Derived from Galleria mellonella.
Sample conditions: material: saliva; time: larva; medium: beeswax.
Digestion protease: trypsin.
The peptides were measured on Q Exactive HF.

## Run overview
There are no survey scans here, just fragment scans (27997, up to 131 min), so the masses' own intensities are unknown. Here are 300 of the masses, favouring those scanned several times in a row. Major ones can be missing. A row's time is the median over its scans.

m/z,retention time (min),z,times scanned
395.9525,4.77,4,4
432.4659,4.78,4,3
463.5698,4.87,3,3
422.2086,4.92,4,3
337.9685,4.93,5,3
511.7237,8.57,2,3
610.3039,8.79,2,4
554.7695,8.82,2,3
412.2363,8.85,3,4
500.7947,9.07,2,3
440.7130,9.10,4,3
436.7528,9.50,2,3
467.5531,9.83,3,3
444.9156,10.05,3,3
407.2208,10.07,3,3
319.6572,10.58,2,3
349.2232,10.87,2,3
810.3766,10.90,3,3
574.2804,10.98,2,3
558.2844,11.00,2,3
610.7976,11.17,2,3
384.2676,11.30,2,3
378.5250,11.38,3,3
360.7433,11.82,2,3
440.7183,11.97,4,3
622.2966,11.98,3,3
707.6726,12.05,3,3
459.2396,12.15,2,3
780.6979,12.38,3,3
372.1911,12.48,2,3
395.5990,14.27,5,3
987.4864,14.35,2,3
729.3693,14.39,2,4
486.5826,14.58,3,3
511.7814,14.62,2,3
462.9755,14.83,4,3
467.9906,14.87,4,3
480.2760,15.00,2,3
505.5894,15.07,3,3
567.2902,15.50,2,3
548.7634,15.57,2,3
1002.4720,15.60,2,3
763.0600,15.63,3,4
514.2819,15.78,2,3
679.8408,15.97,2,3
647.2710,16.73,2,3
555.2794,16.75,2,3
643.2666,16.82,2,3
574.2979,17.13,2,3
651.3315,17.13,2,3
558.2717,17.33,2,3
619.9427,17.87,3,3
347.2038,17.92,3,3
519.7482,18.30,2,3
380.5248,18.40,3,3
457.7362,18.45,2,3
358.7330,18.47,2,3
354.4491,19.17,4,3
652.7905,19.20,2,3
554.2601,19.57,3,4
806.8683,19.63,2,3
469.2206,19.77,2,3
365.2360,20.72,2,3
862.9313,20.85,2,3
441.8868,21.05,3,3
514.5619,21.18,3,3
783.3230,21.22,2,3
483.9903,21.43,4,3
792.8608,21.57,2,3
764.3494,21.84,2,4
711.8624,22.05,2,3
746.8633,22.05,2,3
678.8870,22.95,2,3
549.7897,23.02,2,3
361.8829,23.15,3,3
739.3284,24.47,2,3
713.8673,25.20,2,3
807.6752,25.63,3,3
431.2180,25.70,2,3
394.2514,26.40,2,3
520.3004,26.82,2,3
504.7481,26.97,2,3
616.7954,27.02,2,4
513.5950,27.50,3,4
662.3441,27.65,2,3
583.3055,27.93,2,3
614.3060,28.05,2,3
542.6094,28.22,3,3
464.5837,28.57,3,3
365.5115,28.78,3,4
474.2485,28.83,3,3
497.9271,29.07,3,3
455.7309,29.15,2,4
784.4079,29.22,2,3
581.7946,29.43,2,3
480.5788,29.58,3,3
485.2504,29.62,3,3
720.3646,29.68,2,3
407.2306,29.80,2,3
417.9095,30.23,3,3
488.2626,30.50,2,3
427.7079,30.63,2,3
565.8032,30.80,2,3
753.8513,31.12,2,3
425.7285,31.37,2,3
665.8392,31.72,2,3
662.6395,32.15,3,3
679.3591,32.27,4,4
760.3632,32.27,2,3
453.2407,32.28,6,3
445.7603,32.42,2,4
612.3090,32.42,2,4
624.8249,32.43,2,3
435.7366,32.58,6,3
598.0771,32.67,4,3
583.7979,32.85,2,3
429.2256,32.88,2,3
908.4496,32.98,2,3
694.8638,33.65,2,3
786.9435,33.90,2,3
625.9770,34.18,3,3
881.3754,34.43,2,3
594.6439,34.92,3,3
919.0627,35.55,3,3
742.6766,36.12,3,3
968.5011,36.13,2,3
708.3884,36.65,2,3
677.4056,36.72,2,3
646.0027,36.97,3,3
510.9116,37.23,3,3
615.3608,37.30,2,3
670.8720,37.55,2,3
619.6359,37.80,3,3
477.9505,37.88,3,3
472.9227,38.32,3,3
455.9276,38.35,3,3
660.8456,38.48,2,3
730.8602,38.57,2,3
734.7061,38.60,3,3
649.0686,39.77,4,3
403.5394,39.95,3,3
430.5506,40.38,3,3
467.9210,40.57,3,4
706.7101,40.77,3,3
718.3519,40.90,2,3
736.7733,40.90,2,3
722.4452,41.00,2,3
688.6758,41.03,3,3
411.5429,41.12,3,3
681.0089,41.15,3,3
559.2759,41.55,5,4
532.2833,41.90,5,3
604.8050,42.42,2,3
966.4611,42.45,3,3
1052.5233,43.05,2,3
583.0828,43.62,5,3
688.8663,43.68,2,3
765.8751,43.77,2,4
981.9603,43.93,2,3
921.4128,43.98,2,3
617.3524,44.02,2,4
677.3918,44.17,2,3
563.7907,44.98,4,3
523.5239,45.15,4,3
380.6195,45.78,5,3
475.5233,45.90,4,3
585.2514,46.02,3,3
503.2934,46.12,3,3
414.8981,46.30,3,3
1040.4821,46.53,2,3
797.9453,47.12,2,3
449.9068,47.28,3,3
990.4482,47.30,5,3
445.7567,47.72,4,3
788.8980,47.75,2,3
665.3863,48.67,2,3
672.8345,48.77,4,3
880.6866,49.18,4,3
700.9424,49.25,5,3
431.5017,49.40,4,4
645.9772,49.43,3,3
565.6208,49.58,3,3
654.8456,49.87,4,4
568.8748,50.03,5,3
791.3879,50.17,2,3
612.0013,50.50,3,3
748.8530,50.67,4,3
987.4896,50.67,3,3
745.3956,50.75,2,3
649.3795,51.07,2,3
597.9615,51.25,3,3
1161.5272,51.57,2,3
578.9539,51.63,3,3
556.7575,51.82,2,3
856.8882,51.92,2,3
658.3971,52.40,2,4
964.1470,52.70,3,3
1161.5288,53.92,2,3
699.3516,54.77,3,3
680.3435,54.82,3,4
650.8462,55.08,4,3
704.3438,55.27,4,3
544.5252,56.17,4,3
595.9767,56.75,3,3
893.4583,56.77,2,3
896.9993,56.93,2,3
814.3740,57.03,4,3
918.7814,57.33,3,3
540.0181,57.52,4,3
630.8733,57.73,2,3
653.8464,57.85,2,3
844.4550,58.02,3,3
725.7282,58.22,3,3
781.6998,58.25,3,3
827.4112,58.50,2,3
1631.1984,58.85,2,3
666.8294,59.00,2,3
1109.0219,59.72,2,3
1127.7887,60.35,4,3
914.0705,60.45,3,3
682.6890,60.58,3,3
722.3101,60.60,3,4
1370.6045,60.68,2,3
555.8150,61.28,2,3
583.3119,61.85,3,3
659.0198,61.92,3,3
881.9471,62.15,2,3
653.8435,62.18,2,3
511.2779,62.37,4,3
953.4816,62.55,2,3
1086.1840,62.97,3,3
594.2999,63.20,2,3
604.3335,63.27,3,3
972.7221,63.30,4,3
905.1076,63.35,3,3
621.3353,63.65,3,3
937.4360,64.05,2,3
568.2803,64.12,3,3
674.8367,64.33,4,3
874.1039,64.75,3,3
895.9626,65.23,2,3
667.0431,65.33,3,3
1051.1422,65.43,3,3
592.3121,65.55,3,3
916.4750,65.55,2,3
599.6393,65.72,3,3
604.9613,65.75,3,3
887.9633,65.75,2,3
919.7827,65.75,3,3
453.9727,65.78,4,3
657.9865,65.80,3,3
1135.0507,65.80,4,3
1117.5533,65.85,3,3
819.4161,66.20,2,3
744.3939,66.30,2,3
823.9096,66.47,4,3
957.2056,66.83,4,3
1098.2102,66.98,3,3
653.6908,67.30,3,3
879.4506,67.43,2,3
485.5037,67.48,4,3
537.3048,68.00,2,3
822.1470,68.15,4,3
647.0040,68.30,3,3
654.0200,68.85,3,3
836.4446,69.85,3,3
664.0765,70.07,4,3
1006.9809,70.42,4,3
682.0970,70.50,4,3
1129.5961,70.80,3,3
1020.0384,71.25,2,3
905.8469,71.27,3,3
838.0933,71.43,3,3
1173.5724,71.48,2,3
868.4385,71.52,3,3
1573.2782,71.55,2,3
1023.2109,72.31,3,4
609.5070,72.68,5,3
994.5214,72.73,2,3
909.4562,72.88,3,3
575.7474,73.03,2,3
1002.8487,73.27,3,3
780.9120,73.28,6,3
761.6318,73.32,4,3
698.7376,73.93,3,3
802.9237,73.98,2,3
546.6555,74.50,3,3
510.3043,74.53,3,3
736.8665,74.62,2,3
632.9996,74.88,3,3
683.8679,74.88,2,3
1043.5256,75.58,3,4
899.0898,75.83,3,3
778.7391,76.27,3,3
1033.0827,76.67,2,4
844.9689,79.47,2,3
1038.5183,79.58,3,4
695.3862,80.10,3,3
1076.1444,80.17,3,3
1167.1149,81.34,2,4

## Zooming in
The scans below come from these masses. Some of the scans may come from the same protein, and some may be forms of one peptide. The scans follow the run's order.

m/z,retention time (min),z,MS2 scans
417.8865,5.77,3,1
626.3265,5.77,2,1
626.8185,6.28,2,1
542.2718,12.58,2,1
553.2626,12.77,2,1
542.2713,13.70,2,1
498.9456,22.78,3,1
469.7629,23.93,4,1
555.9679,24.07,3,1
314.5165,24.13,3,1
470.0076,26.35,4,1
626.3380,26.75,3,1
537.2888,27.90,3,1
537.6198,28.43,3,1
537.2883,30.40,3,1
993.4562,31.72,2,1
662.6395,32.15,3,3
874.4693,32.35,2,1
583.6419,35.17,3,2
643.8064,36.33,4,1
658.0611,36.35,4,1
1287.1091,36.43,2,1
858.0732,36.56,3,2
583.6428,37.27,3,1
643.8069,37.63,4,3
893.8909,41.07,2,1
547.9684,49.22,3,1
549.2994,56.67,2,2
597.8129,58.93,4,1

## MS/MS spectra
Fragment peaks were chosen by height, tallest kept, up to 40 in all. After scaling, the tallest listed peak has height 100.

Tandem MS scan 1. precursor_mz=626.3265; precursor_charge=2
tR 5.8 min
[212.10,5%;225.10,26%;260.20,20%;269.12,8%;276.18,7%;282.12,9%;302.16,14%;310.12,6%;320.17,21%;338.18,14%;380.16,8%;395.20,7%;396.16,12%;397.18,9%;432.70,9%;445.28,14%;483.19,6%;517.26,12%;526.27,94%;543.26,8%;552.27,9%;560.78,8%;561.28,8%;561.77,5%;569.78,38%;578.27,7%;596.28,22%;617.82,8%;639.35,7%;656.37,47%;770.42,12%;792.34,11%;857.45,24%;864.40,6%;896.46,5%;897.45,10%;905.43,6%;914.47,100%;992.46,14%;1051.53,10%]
Likeliest peptide: ISHGSNPNGQLK
Certainty: 0.99
Other contenders: n/a
Labelled peaks: internal-NP 212.10, internal-SH 225.10, y2 260.20, internal-PNG 269.12, internal-SHG 282.12, b3-H2O 320.17, b3 338.18, b4 395.20, internal-HGSN 396.16, internal-PNGQ 397.18, b9^2+ 432.70, y4 445.28, y10-H2O^2+ 517.26, y10^2+ 526.27, y11-H2O^2+ 560.78, y11-H2O^2+ isotope 561.28, y11^2+ 569.78, b6-H2O 578.27, b6 596.28, p-NH3^2+ 617.82, y6-NH3 639.35, y6 656.37, y7 770.42, y8 857.45, b9 864.40, y9-H2O 896.46, y9-NH3 897.45, y9 914.47, b10 992.46, y10 1051.53

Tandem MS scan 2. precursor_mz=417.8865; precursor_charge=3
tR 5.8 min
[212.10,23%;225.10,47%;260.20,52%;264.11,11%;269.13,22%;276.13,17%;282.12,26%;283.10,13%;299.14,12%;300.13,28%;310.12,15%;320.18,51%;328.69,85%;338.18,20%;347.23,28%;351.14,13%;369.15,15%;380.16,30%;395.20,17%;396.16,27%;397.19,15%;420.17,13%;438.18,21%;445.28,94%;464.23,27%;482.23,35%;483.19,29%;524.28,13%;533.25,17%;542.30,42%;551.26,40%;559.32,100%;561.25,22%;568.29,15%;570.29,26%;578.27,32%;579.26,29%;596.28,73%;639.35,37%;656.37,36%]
Same neutral mass as scan 1, at another charge and at about the same time. The peaks in common include scan 1's b3, b4, b6, y2, y4 and y6.
Likeliest peptide: ISHGSNPNGQLK
Certainty: 0.99
Other contenders: n/a
Labelled peaks: internal-NP 212.10, internal-SH 225.10, y2 260.20, internal-SHG-H2O 264.11, internal-PNG 269.13, internal-SHG 282.12, internal-NGQ 300.13, b3-H2O 320.18, y6^2+ 328.69, b3 338.18, b4 395.20, internal-HGSN 396.16, internal-PNGQ 397.19, y4 445.28, b5-H2O 464.23, b5 482.23, y5-NH3 542.30, y5 559.32, a6 568.29, b6-H2O 578.27, b6-NH3 579.26, b6 596.28, y6-NH3 639.35, y6 656.37

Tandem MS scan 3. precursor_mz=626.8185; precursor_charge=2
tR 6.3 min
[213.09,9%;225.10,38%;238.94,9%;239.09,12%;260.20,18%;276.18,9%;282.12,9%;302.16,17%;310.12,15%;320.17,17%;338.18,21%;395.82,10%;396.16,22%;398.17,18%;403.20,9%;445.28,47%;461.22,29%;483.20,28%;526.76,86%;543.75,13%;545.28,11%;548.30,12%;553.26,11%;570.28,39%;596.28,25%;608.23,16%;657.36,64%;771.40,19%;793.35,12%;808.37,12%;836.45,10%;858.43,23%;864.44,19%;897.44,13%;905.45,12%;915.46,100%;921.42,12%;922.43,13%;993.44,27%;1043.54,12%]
Relative to scan 1, the neutral mass is about 0.98 Da heavier. Shared peaks include that scan's b3, b6, y2 and y4. Moved by the same mass: that scan's b10 to 993.44, y6 to 657.36, y7 to 771.40, y8 to 858.43, y9 to 915.46.
Likeliest peptide: ISHGSNPN[+0.9840]GQLK
Certainty: 0.99
Other contenders: n/a
Labelled peaks: internal-PN[+0.9840] 213.09, internal-SH 225.10, y2 260.20, internal-SHG 282.12, b3-H2O 320.17, b3 338.18, b8-NH3^2+ 396.16, internal-PN[+0.9840]GQ 398.17, y4 445.28, y10^2+ 526.76, y11^2+ 570.28, b6 596.28, y6 657.36, y7 771.40, b8 808.37, y8 858.43, y9-H2O 897.44, y9 915.46, b10 993.44

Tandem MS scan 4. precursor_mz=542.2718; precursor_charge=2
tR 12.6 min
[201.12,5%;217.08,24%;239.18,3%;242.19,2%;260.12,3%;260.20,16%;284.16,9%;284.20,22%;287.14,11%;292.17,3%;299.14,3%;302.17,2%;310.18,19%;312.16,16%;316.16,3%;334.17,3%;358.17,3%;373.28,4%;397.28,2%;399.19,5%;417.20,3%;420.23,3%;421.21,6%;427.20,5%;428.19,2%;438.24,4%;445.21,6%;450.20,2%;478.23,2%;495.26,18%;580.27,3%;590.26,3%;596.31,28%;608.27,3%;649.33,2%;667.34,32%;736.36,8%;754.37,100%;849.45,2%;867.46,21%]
Likeliest peptide: DTISATGQYK
Certainty: 0.99
Other contenders: n/a
Labelled peaks: internal-IS 201.12, b2 217.08, internal-SAT 260.12, internal-TGQ 287.14, y2-H2O 292.17, a3 302.17, y2 310.18, b3-H2O 312.16, y6^2+ 334.17, internal-ATGQ 358.17, b4-H2O 399.19, b4 417.20, y3-H2O 420.23, y3-NH3 421.21, y3 438.24, internal-TGQY 450.20, y4-NH3 478.23, y4 495.26, y5 596.31, y6-H2O 649.33, y6 667.34, y7-H2O 736.36, y7 754.37, y8-H2O 849.45, y8 867.46

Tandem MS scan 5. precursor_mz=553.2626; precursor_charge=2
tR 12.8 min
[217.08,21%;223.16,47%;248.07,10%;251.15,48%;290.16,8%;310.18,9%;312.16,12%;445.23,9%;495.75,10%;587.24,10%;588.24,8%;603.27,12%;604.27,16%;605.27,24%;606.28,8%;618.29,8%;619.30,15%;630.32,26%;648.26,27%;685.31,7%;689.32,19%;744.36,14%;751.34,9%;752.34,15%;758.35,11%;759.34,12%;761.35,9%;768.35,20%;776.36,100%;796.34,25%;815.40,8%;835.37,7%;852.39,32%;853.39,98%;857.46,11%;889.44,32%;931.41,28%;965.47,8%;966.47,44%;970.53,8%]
Likeliest peptide: no confident match

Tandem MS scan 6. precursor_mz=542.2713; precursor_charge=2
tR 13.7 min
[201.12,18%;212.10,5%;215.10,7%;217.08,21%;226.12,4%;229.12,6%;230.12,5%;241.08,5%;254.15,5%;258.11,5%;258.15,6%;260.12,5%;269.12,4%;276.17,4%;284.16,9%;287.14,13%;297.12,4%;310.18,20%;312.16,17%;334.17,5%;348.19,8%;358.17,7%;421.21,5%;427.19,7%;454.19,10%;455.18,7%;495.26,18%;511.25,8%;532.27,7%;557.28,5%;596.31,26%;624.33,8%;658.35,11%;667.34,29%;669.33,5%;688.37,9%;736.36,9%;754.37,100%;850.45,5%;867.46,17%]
The same precursor as scan 4. Recurring here: that scan's b2, y2, y4, y5, y6, y6^2+, y7 and y8.
Likeliest peptide: DTISATGQYK
Certainty: 0.99
Other contenders: n/a
Labelled peaks: internal-IS 201.12, internal-ATG-H2O 212.10, b2 217.08, internal-ATG 230.12, internal-SAT 260.12, internal-TGQ-H2O 269.12, internal-TGQ 287.14, y2 310.18, b3-H2O 312.16, y6^2+ 334.17, internal-ATGQ 358.17, y3-NH3 421.21, y4 495.26, y5 596.31, y6 667.34, y7-H2O 736.36, y7 754.37, y8 867.46

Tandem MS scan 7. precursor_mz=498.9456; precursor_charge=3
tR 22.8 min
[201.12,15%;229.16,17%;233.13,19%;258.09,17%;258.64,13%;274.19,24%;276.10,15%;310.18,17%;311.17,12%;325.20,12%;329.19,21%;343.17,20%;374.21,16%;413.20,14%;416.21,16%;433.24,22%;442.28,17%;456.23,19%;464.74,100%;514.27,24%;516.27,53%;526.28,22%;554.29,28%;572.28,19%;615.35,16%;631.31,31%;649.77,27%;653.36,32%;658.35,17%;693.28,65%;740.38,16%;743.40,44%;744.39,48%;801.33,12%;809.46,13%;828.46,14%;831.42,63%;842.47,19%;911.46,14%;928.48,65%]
Likeliest peptide: KPNDVVVGAVGHFR
Certainty: 0.90
Other contenders: n/a
Labelled peaks: y4^2+ 258.64, y4 516.27, b5 554.29, b6 653.36, y7 743.40, b8 809.46, y8 842.47

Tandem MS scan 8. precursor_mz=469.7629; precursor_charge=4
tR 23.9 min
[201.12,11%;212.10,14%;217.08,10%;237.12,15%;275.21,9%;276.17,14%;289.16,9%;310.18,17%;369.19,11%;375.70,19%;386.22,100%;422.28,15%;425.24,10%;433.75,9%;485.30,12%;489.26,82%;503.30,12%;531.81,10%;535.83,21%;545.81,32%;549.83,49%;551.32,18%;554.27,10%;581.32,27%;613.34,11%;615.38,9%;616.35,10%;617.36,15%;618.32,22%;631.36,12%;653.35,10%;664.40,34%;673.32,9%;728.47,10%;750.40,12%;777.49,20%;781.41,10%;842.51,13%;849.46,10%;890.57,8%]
Likeliest peptide: VTDADGKGNGAIIIEFKK
Certainty: 0.90
Other contenders: n/a
Labelled peaks: b2 201.12, y2 275.21, y3 422.28, y4 551.32, y5 664.40, y6 777.49, y7 890.57

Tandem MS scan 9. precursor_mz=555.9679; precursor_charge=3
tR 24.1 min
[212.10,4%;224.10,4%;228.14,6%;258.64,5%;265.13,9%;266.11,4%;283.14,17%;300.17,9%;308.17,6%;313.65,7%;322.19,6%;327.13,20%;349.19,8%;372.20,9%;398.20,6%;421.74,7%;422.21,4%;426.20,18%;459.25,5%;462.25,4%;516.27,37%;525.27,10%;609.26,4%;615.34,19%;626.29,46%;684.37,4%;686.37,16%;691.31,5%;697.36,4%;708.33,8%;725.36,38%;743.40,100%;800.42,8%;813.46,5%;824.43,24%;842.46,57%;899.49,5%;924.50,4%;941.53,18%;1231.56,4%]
Likeliest peptide: NK[+57.0215]PNDVVVGAVGHFR
Certainty: 0.40
Other contenders: [+57.0215]-NKPNDVVVGAVGHFR 0.35; something else 0.25
The peaks do not settle the modification site.
Labelled peaks for the first candidate: internal-PN 212.10, internal-VGA 228.14, y4^2+ 258.64, b2-NH3 283.14, b2 300.17, y5^2+ 308.17, b5^2+ 313.65, y2 322.19, internal-PND 327.13, y7^2+ 372.20, y8^2+ 421.74, internal-PNDV 426.20, y3 459.25, b8^2+ 462.25, y4 516.27, internal-PNDVV 525.27, b5-NH3 609.26, y5 615.34, b5 626.29, y6 686.37, a6 697.36, b6-NH3 708.33, b6 725.36, y7 743.40, b7 824.43, y8 842.46, y9 941.53

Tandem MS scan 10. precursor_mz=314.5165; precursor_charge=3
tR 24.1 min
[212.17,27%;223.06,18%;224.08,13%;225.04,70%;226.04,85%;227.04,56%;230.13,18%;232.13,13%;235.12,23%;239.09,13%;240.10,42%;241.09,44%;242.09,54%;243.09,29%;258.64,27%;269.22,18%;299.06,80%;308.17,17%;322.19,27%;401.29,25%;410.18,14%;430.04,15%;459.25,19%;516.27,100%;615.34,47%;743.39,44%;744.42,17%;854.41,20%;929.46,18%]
Compared with scan 7, this peptide measures about 553.29 Da lighter. The peaks in common include that scan's y4, y4^2+ and y7.
Likeliest peptide: VVGAVGHFR
Certainty: 0.99
Other contenders: n/a
Labelled peaks: y3^2+ 230.13, y4^2+ 258.64, y5^2+ 308.17, y2 322.19, y3 459.25, y4 516.27, y5 615.34, y7 743.39

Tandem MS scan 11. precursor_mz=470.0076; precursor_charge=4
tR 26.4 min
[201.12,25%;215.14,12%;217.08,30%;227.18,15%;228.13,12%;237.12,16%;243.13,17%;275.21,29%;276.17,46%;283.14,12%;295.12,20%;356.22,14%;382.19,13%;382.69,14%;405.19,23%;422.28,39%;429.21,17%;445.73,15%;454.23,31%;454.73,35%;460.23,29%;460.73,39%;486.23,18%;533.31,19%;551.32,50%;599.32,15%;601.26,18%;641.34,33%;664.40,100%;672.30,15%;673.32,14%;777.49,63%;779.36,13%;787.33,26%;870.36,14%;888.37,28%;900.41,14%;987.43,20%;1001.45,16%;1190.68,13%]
Compared with scan 8, this peptide measures about 0.98 Da heavier. Recurring here: scan 8's b2, y2, y3, y4, y5 and y6.
Likeliest peptide: VTDADGKGN[+0.9840]GAIIIEFKK
Certainty: 0.80
Other contenders: something else 0.20
Labelled peaks: b2 201.12, y2 275.21, internal-IIE 356.22, y3 422.28, y4-H2O 533.31, y4 551.32, y5 664.40, y6 777.49, b11 987.43, y11 1190.68

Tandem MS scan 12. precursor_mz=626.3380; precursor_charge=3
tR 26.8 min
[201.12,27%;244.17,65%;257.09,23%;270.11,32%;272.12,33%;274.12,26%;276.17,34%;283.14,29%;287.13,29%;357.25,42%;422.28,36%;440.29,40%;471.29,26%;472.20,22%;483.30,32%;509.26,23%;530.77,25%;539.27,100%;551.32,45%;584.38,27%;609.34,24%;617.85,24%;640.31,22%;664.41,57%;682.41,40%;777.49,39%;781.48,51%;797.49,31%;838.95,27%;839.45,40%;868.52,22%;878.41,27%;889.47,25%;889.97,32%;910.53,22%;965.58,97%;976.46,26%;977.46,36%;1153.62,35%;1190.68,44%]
Relative to scan 8, this peptide measures about 0.97 Da heavier. The peaks in common include that scan's b2, y3, y4, y5 and y6.
Likeliest peptide: VTDADGKGN[+0.9840]GAIIIEFKK
Certainty: 0.75
Other contenders: something else 0.25
Labelled peaks: b2 201.12, y3 422.28, y4 551.32, y5 664.41, y6 777.49, y16^2+ 838.95, y16^2+ isotope 839.45, y17^2+ 889.47, y17^2+ isotope 889.97, y11 1190.68

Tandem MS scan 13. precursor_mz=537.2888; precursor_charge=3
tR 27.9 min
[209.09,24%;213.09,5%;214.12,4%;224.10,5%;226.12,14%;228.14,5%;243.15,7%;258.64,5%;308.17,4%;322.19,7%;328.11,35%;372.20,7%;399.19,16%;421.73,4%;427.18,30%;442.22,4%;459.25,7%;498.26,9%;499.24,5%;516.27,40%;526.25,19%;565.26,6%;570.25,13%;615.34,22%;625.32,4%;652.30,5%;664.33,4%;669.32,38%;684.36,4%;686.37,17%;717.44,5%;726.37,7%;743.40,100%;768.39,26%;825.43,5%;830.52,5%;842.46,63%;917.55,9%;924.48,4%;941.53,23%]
Compared with scan 7, the neutral mass is about 115.03 Da heavier. Shared peaks include that scan's y4, y4^2+, y7 and y8. Shifted by that mass: that scan's b5 to 669.32 (b6 here), b6 to 768.39 (b7 here), b8 to 924.48 (b9 here).
Likeliest peptide: NKPN[+0.9840]DVVVGAVGHFR
Certainty: 0.90
Other contenders: n/a
Labelled peaks: internal-PN[+0.9840] 213.09, b2-NH3 226.12, internal-VGA 228.14, b2 243.15, y4^2+ 258.64, y5^2+ 308.17, y2 322.19, internal-PN[+0.9840]D 328.11, y7^2+ 372.20, y8^2+ 421.73, internal-PN[+0.9840]DV 427.18, y3-NH3 442.22, y3 459.25, y4-H2O 498.26, y4-NH3 499.24, y4 516.27, internal-PN[+0.9840]DVV 526.25, b5 570.25, y5 615.34, internal-PN[+0.9840]DVVV 625.32, b6-NH3 652.30, b6 669.32, y13^2+ 684.36, y6 686.37, y7-NH3 726.37, y7 743.40, b7 768.39, y8 842.46, b9 924.48, y9 941.53

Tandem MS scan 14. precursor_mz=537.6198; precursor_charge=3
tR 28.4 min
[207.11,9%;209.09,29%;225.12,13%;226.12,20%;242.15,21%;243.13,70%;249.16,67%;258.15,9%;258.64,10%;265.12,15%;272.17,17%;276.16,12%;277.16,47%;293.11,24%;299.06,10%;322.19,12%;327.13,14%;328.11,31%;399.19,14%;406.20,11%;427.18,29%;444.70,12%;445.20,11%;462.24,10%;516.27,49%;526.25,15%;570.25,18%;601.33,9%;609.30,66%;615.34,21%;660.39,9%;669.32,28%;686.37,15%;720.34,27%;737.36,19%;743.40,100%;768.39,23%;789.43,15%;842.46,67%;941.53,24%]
Likeliest peptide: NKPN[+0.9840]DVVVGAVGHFR with an M+1 precursor
Certainty: 0.65
Other contenders: N[+0.9840]KPNDVVVGAVGHFR with an M+1 precursor 0.25
Labelled peaks for the first candidate: b2-NH3 226.12, y4^2+ 258.64, y2 322.19, internal-PN[+0.9840]D 328.11, internal-PN[+0.9840]DV 427.18, y4 516.27, internal-PN[+0.9840]DVV 526.25, b5 570.25, y5 615.34, b6 669.32, y6 686.37, y7 743.40, b7 768.39, y8 842.46, y9 941.53

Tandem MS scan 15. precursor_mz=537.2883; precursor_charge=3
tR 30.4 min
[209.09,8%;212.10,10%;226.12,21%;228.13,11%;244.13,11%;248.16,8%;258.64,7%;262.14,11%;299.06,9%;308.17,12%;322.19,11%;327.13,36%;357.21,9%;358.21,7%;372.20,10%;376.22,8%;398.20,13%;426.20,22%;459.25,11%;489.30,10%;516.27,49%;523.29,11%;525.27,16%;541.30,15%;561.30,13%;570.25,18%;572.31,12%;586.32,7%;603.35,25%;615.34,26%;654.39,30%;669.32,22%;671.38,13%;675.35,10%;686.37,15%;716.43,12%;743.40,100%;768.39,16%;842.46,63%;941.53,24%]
The same precursor as scan 13, but 2 min later. A modification may sit on another residue here, which would move the fragments between the two sites. Shared peaks include scan 13's y4^2+, y5, y5^2+, y6, y7, y7^2+, y8 and y9.
Likeliest peptide: N[+0.9840]KPNDVVVGAVGHFR
Certainty: 0.75
Other contenders: NKPN[+0.9840]DVVVGAVGHFR 0.20
The peaks do not settle the modification site.
Labelled peaks for the first candidate: internal-PN 212.10, b2-H2O 226.12, internal-VGA 228.13, b2 244.13, y4^2+ 258.64, y5^2+ 308.17, y2 322.19, internal-PND 327.13, y7^2+ 372.20, internal-PNDV 426.20, y3 459.25, y4 516.27, internal-PNDVV 525.27, b5 570.25, y5 615.34, b6 669.32, y13-NH3^2+ 675.35, y6 686.37, y7 743.40, b7 768.39, y8 842.46, y9 941.53

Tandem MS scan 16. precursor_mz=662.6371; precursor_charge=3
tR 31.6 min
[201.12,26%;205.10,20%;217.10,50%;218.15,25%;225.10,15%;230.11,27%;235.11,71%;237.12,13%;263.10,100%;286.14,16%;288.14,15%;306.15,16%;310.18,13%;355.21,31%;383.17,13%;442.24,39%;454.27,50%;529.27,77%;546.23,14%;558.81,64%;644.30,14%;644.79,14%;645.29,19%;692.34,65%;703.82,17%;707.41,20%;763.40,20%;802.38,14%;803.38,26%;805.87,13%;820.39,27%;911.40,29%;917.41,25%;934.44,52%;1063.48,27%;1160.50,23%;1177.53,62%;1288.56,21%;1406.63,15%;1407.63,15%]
Likeliest peptide: FDIGFTQNENQYSSHAK
Certainty: 0.99
Other contenders: n/a
Labelled peaks: y2-NH3 201.12, internal-GF 205.10, y2 218.15, internal-SH 225.10, internal-TQ 230.11, a2 235.11, b2 263.10, internal-DIG 286.14, internal-GFT-H2O 288.14, internal-GFT 306.15, y3 355.21, internal-SSHA 383.17, y4 442.24, y5 529.27, y11-H2O^2+ 644.30, y11-NH3^2+ 644.79, y11-NH3^2+ isotope 645.29, y6 692.34, y12^2+ 703.82, y7-H2O 802.38, y14^2+ 805.87, y7 820.39, b16-H2O^2+ 911.40, y8-NH3 917.41, y8 934.44, y9 1063.48, y10-NH3 1160.50, y10 1177.53, y11-NH3 1288.56, y12 1406.63, y12 isotope 1407.63

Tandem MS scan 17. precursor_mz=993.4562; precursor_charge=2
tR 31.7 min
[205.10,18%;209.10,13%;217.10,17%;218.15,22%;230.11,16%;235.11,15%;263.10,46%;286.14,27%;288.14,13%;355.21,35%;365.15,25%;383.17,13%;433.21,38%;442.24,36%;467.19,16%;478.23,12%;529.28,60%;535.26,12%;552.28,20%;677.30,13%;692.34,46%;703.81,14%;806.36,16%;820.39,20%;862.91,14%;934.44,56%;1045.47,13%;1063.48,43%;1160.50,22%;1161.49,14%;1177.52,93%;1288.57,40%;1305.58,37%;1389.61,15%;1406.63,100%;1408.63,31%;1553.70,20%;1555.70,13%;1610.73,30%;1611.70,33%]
The same neutral mass as scan 16, in a different charge state and at about the same time. Recurring here: scan 16's y5, y6, y7, y8, y9, y10, y12 and y12^2+.
Likeliest peptide: FDIGFTQNENQYSSHAK
Certainty: 0.99
Other contenders: n/a
Labelled peaks: internal-GF 205.10, internal-HA 209.10, y2 218.15, internal-TQ 230.11, a2 235.11, b2 263.10, internal-DIG 286.14, y3 355.21, internal-SSHA 383.17, b4 433.21, y4 442.24, y5 529.28, y6 692.34, y12^2+ 703.81, y7 820.39, y8 934.44, y9-H2O 1045.47, y9 1063.48, y10-NH3 1160.50, y10 1177.52, y11-NH3 1288.57, y11 1305.58, y12-NH3 1389.61, y12 1406.63, y13 1553.70, y14 1610.73

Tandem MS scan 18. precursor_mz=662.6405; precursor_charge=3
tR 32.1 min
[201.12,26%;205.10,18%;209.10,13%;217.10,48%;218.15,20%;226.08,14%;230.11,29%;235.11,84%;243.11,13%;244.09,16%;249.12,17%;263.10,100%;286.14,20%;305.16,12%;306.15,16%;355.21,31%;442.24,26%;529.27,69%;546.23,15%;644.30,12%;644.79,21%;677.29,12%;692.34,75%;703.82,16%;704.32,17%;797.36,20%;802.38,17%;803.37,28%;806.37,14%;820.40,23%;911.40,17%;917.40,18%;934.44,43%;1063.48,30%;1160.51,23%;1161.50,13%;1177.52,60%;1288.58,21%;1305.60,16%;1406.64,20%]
Same neutral mass as scan 17, in a different charge state and at about the same time. Shared peaks include that scan's y6, y7, y8, y9, y10, y11, y12 and y12^2+.
Likeliest peptide: FDIGFTQNENQYSSHAK
Certainty: 0.99
Other contenders: n/a
Labelled peaks: y2-NH3 201.12, internal-GF 205.10, internal-HA 209.10, y2 218.15, internal-NE-H2O 226.08, internal-TQ 230.11, a2 235.11, internal-QN 243.11, internal-NE 244.09, internal-FT 249.12, b2 263.10, internal-DIG 286.14, internal-GFT 306.15, y3 355.21, y4 442.24, y5 529.27, y11-NH3^2+ 644.79, y6 692.34, y12^2+ 703.82, y12^2+ isotope 704.32, y14-NH3^2+ 797.36, y7-H2O 802.38, y7-NH3 803.37, y7 820.40, b16-H2O^2+ 911.40, y8-NH3 917.40, y8 934.44, y9 1063.48, y10-NH3 1160.51, y10 1177.52, y11 1305.60, y12 1406.64

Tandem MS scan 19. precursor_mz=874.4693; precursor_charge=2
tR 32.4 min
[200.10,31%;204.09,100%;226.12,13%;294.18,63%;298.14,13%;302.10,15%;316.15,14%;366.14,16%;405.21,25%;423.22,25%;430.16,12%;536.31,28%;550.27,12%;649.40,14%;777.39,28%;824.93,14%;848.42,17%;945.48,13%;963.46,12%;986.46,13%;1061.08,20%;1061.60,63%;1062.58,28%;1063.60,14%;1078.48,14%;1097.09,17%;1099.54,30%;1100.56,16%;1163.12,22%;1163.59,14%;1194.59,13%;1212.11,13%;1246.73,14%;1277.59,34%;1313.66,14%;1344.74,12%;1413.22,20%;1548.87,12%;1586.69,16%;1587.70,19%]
Relative to scan 8, this peptide measures about 128.10 Da lighter. Moved by the same mass: scan 8's y3 to 294.18 (y2 here), y4 to 423.22 (y3 here), y5 to 536.31 (y4 here), y6 to 649.40 (y5 here).
Likeliest peptide: VTDADGKGNGAIIIEFK
Certainty: 0.99
Other contenders: n/a
Labelled peaks: y2 294.18, b3-H2O 298.14, internal-DAD 302.10, b3 316.15, y3-H2O 405.21, y3 423.22, y4 536.31, b12^2+ 550.27, y5 649.40, y16^2+ 824.93, b11 986.46, y10 1061.60, b12 1099.54, y12 1246.73, y13-NH3 1344.74

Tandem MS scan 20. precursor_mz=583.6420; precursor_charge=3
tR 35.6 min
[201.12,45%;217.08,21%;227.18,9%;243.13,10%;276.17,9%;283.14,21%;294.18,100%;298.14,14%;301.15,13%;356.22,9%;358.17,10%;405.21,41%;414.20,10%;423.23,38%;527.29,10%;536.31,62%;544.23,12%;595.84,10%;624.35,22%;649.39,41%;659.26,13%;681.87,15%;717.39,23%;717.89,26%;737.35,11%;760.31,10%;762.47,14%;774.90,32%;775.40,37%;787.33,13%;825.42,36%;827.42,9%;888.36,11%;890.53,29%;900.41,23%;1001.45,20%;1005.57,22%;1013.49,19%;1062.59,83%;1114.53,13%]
Relative to scan 19, this peptide measures about 0.98 Da heavier. Shared peaks include that scan's y2, y3, y4 and y5. Moved by the same mass, divided by the ion's charge: scan 19's y10 to 1062.59, y16^2+ to 825.42.
Likeliest peptide: VTDADGKGN[+0.9840]GAIIIEFK
Certainty: 0.99
Other contenders: n/a
Labelled peaks: b2 201.12, internal-TD 217.08, internal-II 227.18, internal-IE 243.13, y2-H2O 276.17, y2 294.18, b3-H2O 298.14, internal-DGK 301.15, internal-IIE 356.22, internal-DGKG 358.17, y3-H2O 405.21, y3 423.23, y4 536.31, y11^2+ 595.84, y12^2+ 624.35, y5 649.39, y13^2+ 681.87, y14^2+ 717.39, y14^2+ isotope 717.89, y6 762.47, y15^2+ 774.90, y15^2+ isotope 775.40, y16^2+ 825.42, y8 890.53, y9 1005.57, y10 1062.59

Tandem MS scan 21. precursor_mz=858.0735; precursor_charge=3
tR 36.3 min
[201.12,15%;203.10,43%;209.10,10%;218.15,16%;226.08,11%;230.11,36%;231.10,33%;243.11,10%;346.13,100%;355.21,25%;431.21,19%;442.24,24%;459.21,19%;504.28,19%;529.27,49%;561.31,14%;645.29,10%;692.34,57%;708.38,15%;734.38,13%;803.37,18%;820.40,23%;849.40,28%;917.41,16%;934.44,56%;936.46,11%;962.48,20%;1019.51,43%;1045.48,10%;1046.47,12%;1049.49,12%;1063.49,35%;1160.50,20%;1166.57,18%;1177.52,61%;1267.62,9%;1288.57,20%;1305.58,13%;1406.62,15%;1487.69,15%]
Compared with scan 18, the neutral mass is about 586.30 Da heavier. Shared peaks include scan 18's y4, y5, y6, y7, y8, y9, y10 and y11. Shifted by that mass: that scan's b2 to 849.40 (b7 here).
Likeliest peptide: TEDIKFDIGFTQNENQYSSHAK
Certainty: 0.99
Other contenders: n/a
Labelled peaks: y2-NH3 201.12, a2 203.10, internal-HA 209.10, y2 218.15, internal-TQ 230.11, b2 231.10, internal-QN 243.11, b3 346.13, y3 355.21, a4 431.21, y4 442.24, b4 459.21, internal-DIKF 504.28, y5 529.27, y6 692.34, y7-NH3 803.37, y7 820.40, b7 849.40, y8-NH3 917.41, y8 934.44, b8 962.48, b9 1019.51, y9-H2O 1045.48, y9 1063.49, y10-NH3 1160.50, b10 1166.57, y10 1177.52, b11 1267.62, y11-NH3 1288.57, y11 1305.58

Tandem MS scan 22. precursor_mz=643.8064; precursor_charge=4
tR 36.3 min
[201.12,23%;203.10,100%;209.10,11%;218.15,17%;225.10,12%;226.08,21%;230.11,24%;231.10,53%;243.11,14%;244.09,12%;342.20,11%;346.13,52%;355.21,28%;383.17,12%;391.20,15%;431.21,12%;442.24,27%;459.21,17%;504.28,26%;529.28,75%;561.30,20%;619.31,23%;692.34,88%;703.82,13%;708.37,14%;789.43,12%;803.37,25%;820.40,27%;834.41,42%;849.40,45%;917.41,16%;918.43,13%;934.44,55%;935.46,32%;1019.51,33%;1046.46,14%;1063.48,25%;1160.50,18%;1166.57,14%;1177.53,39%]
Same neutral mass as scan 21, in a different charge state and at about the same time. Recurring here: scan 21's y3, y4, y5, y6, y7, y8, y9 and y10.
Likeliest peptide: TEDIKFDIGFTQNENQYSSHAK
Certainty: 0.99
Other contenders: n/a
Labelled peaks: y2-NH3 201.12, a2 203.10, internal-HA 209.10, y2 218.15, internal-SH 225.10, internal-NE-H2O 226.08, internal-TQ 230.11, b2 231.10, internal-QN 243.11, internal-NE 244.09, b3 346.13, y3 355.21, internal-SSHA 383.17, internal-KFD 391.20, a4 431.21, y4 442.24, b4 459.21, internal-DIKF 504.28, y5 529.28, y6 692.34, y12^2+ 703.82, y7-NH3 803.37, y7 820.40, b7 849.40, y8-NH3 917.41, y8 934.44, b9 1019.51, y9-NH3 1046.46, y9 1063.48, y10-NH3 1160.50, b10 1166.57, y10 1177.53

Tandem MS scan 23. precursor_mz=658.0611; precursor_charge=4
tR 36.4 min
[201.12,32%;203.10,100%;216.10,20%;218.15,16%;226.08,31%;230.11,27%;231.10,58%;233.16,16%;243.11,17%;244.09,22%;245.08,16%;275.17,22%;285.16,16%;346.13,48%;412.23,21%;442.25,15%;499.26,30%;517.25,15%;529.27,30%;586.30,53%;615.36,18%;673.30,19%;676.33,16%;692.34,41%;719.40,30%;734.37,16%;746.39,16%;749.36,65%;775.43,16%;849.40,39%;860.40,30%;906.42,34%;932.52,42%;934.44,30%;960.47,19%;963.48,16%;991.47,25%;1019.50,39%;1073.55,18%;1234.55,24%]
Likeliest peptide: unassigned

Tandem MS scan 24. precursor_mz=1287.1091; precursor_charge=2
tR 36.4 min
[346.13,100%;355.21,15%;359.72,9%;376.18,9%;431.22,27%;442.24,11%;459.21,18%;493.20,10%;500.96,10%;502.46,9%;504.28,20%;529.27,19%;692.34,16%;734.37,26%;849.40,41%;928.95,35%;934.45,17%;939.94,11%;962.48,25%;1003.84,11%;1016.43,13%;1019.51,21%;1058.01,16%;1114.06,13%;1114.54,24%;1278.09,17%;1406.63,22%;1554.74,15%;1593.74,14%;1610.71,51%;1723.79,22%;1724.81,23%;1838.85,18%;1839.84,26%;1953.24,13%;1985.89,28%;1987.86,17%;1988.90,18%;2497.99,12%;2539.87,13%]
Likeliest peptide: TEDIKFDIGFTQNENQYSSHAK with an M+1 precursor
Certainty: 0.99
Other contenders: n/a
Labelled peaks: b3 346.13, y3 355.21, a4 431.22, y4 442.24, b4 459.21, internal-DIKF 504.28, y5 529.27, y6 692.34, b6 734.37, b7 849.40, y8 934.45, b8 962.48, b9 1019.51, y19^2+ 1114.06, p-NH3^2+ 1278.09, y12 1406.63, y14 1610.71, y15 1723.79, y16 1838.85, y16 isotope 1839.84, y17 1985.89

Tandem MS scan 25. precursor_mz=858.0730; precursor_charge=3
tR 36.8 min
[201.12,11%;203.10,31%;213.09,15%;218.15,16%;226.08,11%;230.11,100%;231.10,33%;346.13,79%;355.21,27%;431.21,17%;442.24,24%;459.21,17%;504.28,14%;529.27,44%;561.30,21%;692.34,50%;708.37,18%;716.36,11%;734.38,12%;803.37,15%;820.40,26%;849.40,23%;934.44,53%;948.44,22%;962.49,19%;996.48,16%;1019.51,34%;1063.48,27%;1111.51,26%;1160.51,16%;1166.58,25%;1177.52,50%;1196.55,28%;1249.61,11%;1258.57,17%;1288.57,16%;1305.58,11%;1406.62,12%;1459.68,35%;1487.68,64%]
The same neutral mass as scan 22, in a different charge state and at about the same time. Recurring here: scan 22's y3, y4, y5, y6, y7, y8, y9 and y10.
Likeliest peptide: TEDIKFDIGFTQNENQYSSHAK
Certainty: 0.99
Other contenders: n/a
Labelled peaks: y2-NH3 201.12, a2 203.10, b2-H2O 213.09, y2 218.15, internal-TQ 230.11, b2 231.10, b3 346.13, y3 355.21, a4 431.21, y4 442.24, b4 459.21, internal-DIKF 504.28, y5 529.27, y6 692.34, b6-H2O 716.36, b6 734.38, y7-NH3 803.37, y7 820.40, b7 849.40, y8 934.44, b8 962.49, b9 1019.51, y9 1063.48, y10-NH3 1160.51, b10 1166.58, y10 1177.52, b11-H2O 1249.61, y11-NH3 1288.57, y11 1305.58, y12 1406.62

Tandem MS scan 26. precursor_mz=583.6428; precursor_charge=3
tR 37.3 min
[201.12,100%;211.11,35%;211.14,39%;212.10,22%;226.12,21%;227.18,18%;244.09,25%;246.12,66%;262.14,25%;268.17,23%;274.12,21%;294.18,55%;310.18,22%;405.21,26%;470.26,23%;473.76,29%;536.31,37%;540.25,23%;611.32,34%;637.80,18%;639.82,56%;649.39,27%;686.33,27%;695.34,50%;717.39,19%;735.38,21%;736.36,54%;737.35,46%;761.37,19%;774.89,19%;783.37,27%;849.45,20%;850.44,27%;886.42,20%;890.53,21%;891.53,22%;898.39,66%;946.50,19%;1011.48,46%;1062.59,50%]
The same precursor as scan 20, but 2 min later. Recurring here: that scan's b2, y2, y4, y5, y8, y10, y14^2+ and y15^2+.
Likeliest peptide: VTDADGKGN[+0.9840]GAIIIEFK
Certainty: 0.85
Other contenders: something else 0.15
Labelled peaks: b2 201.12, internal-ADG 244.09, y2 294.18, y3-H2O 405.21, y4 536.31, y5 649.39, y14^2+ 717.39, y15^2+ 774.89, y8 890.53, y8 isotope 891.53, b10-H2O 898.39, y10 1062.59

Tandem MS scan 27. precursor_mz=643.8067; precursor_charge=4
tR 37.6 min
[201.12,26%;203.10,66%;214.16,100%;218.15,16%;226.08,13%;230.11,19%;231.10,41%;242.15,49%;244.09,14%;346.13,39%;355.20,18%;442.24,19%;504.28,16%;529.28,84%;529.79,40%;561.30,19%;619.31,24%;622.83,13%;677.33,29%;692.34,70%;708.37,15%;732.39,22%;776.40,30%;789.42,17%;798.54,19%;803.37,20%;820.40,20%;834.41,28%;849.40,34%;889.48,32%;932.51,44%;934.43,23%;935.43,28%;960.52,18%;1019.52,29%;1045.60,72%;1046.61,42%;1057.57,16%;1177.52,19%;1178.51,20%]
The same neutral mass as scan 25, at another charge. Shared peaks include scan 25's y2, y3, y4, y5, y6, y7, y8 and y10.
Likeliest peptide: TEDIKFDIGFTQNENQYSSHAK
Certainty: 0.99
Other contenders: n/a
Labelled peaks: y2-NH3 201.12, a2 203.10, y2 218.15, internal-NE-H2O 226.08, internal-TQ 230.11, b2 231.10, internal-NE 244.09, b3 346.13, y3 355.20, y4 442.24, internal-DIKF 504.28, y5 529.28, y6 692.34, y7-NH3 803.37, y7 820.40, b7 849.40, y8 934.43, b9 1019.52, y10 1177.52, y10 isotope 1178.51

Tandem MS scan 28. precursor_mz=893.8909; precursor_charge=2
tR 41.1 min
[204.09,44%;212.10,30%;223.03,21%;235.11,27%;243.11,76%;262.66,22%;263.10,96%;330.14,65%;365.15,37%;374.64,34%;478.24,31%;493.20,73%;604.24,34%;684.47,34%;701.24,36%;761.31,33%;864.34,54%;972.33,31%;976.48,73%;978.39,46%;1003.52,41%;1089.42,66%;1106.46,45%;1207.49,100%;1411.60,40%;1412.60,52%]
Compared with scan 16, the neutral mass is about 199.12 Da lighter. The peaks in common include scan 16's b2. Moved by the same mass: scan 16's y6 to 493.20 (y4 here), y10 to 978.39 (y8 here), y12 to 1207.49 (y10 here).
Likeliest peptide: FDIGFTQNENQYSSH
Certainty: 0.99
Other contenders: n/a
Labelled peaks: a2 235.11, y2 243.11, b2 263.10, y3 330.14, y4 493.20, y5-NH3 604.24, y7 864.34, y8 978.39, y9-NH3 1089.42, y9 1106.46, y10 1207.49, y12 1411.60, y12 isotope 1412.60

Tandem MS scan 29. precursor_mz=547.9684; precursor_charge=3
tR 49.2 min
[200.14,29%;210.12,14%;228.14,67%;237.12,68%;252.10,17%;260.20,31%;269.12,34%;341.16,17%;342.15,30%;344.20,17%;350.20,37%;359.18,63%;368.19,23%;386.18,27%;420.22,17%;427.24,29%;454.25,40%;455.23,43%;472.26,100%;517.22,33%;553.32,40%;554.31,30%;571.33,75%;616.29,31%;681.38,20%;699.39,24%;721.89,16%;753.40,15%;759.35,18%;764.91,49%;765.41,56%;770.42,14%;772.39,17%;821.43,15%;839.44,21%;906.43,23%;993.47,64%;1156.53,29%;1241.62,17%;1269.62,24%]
Likeliest peptide: ISSTRGEFLDYLLK
Certainty: 0.40
Other contenders: something else 0.60
Labelled peaks: y2 260.20, y13^2+ 764.91, y13^2+ isotope 765.41, a11 1241.62, b11 1269.62

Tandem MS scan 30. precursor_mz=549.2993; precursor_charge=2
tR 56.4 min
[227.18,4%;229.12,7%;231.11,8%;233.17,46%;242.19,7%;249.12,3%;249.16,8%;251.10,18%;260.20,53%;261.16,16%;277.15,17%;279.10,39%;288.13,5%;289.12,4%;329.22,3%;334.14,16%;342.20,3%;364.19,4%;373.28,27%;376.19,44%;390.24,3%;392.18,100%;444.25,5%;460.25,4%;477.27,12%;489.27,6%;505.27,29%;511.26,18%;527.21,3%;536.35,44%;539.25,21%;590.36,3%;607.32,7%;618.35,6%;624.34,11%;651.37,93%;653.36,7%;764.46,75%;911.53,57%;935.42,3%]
Likeliest peptide: GEFLDYLLK
Certainty: 0.99
Other contenders: n/a
Labelled peaks: internal-LL 227.18, internal-LD 229.12, internal-FL-CO 233.17, y2-H2O 242.19, internal-YL-CO 249.16, internal-DY-CO 251.10, y2 260.20, internal-FL 261.16, internal-YL 277.15, internal-DY 279.10, b3 334.14, y3 373.28, internal-FLD 376.19, internal-YLL 390.24, internal-LDY 392.18, internal-LDYL 505.27, y4 536.35, internal-FLDY 539.25, y5 651.37, y6 764.46, y7 911.53

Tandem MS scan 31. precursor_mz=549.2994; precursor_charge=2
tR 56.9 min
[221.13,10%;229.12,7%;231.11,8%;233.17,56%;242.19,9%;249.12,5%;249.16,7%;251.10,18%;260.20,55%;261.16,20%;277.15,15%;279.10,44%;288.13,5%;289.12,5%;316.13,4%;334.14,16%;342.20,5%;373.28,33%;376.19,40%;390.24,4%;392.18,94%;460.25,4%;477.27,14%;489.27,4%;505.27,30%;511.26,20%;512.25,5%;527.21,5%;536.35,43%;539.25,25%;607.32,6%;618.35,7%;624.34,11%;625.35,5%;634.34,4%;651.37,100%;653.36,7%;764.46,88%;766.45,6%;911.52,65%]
Same precursor as scan 30. Recurring here: that scan's b3, y2, y3, y4, y5, y6 and y7.
Likeliest peptide: GEFLDYLLK
Certainty: 0.99
Other contenders: n/a
Labelled peaks: internal-LD 229.12, internal-FL-CO 233.17, y2-H2O 242.19, internal-YL-CO 249.16, internal-DY-CO 251.10, y2 260.20, internal-FL 261.16, internal-YL 277.15, internal-DY 279.10, b3-H2O 316.13, b3 334.14, y3 373.28, internal-FLD 376.19, internal-YLL 390.24, internal-LDY 392.18, internal-LDYL 505.27, y4 536.35, internal-FLDY 539.25, y5-NH3 634.34, y5 651.37, y6 764.46, y7 911.52

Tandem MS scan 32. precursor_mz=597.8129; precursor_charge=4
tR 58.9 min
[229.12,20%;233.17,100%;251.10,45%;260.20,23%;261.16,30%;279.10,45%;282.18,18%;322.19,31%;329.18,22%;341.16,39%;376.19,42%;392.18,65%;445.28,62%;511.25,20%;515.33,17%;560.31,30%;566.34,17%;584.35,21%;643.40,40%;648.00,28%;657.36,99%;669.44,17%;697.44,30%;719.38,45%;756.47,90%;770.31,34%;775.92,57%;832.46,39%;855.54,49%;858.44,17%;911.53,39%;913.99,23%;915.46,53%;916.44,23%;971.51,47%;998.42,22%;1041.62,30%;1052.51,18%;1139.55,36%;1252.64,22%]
Likeliest peptide: GEFLDYLLK[+58.0055]ISHGSNPNGQLK
Certainty: 0.25
Other contenders: something else 0.75
Labelled peaks: y2 260.20, internal-FLD 376.19, internal-LDY 392.18, y4 445.28, y17^3+ 648.00, y13^2+ 719.38, y14^2+ 775.92, y15^2+ 832.46, y16^2+ 913.99, b16^2+ 915.46, y17^2+ 971.51

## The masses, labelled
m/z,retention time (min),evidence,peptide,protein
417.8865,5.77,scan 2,ISHGSNPNGQLK,Apolipophorin isoform X1 (A0A6J1X726)
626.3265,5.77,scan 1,ISHGSNPNGQLK,Apolipophorin isoform X1 (A0A6J1X726)
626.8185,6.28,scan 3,ISHGSNPN[+0.9840]GQLK,Apolipophorin isoform X1 (A0A6J1X726)
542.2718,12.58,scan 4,DTISATGQYK,Apolipophorin isoform X1 (A0A6J1X726)
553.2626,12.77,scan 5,unknown,-
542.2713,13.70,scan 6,DTISATGQYK,Apolipophorin isoform X1 (A0A6J1X726)
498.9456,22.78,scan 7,KPNDVVVGAVGHFR,Apolipophorin isoform X1 (A0A6J1X726)
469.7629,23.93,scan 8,VTDADGKGNGAIIIEFKK,Apolipophorin isoform X1 (A0A6J1X726)
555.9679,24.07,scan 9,NK[+57.0215]PNDVVVGAVGHFR (only a guess),"Apolipophorin isoform X1 (A0A6J1X726), if the peptide is right"
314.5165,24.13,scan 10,VVGAVGHFR,Apolipophorin isoform X1 (A0A6J1X726)
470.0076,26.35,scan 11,VTDADGKGN[+0.9840]GAIIIEFKK (uncertain),"Apolipophorin isoform X1 (A0A6J1X726), if the peptide is right"
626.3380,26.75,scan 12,VTDADGKGN[+0.9840]GAIIIEFKK (uncertain),"Apolipophorin isoform X1 (A0A6J1X726), if the peptide is right"
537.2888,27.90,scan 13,NKPN[+0.9840]DVVVGAVGHFR,Apolipophorin isoform X1 (A0A6J1X726)
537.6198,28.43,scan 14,NKPN[+0.9840]DVVVGAVGHFR with an M+1 precursor (uncertain),Apolipophorin isoform X1 (A0A6J1X726)
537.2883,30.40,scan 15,N[+0.9840]KPNDVVVGAVGHFR (site uncertain),Apolipophorin isoform X1 (A0A6J1X726)
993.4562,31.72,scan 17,FDIGFTQNENQYSSHAK,Apolipophorin isoform X1 (A0A6J1X726)
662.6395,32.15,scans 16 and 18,FDIGFTQNENQYSSHAK,Apolipophorin isoform X1 (A0A6J1X726)
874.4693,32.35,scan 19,VTDADGKGNGAIIIEFK,Apolipophorin isoform X1 (A0A6J1X726)
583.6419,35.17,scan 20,VTDADGKGN[+0.9840]GAIIIEFK,Apolipophorin isoform X1 (A0A6J1X726)
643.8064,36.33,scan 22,TEDIKFDIGFTQNENQYSSHAK,Apolipophorin isoform X1 (A0A6J1X726)
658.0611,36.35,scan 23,unknown,-
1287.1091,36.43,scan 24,TEDIKFDIGFTQNENQYSSHAK with an M+1 precursor,Apolipophorin isoform X1 (A0A6J1X726)
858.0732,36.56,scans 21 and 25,TEDIKFDIGFTQNENQYSSHAK,Apolipophorin isoform X1 (A0A6J1X726)
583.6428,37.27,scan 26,VTDADGKGN[+0.9840]GAIIIEFK,Apolipophorin isoform X1 (A0A6J1X726)
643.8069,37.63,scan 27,TEDIKFDIGFTQNENQYSSHAK,Apolipophorin isoform X1 (A0A6J1X726)
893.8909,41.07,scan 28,FDIGFTQNENQYSSH,Apolipophorin isoform X1 (A0A6J1X726)
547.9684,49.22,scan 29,ISSTRGEFLDYLLK (only a guess),"Apolipophorin isoform X1 (A0A6J1X726), if the peptide is right"
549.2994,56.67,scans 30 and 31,GEFLDYLLK,Apolipophorin isoform X1 (A0A6J1X726)
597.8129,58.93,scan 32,GEFLDYLLK[+58.0055]ISHGSNPNGQLK (only a guess),"Apolipophorin isoform X1 (A0A6J1X726), if the peptide is right"

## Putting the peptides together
- Scans 1, 2, 3, 4, 6, 7, 8, 10, 13, 14, 15, 16, 17, 18, 19, 20, 21, 22, 24, 25, 26, 27, 28, 30 and 31: 11 peptides of Apolipophorin isoform X1 (LOC113521068, A0A6J1X726). These scans cover residues 1354-1368, 1375-1396, 1402-1422 and 1427-1454 of its 3305 residues. Scans 9, 11, 12, 29 and 32 may belong here too.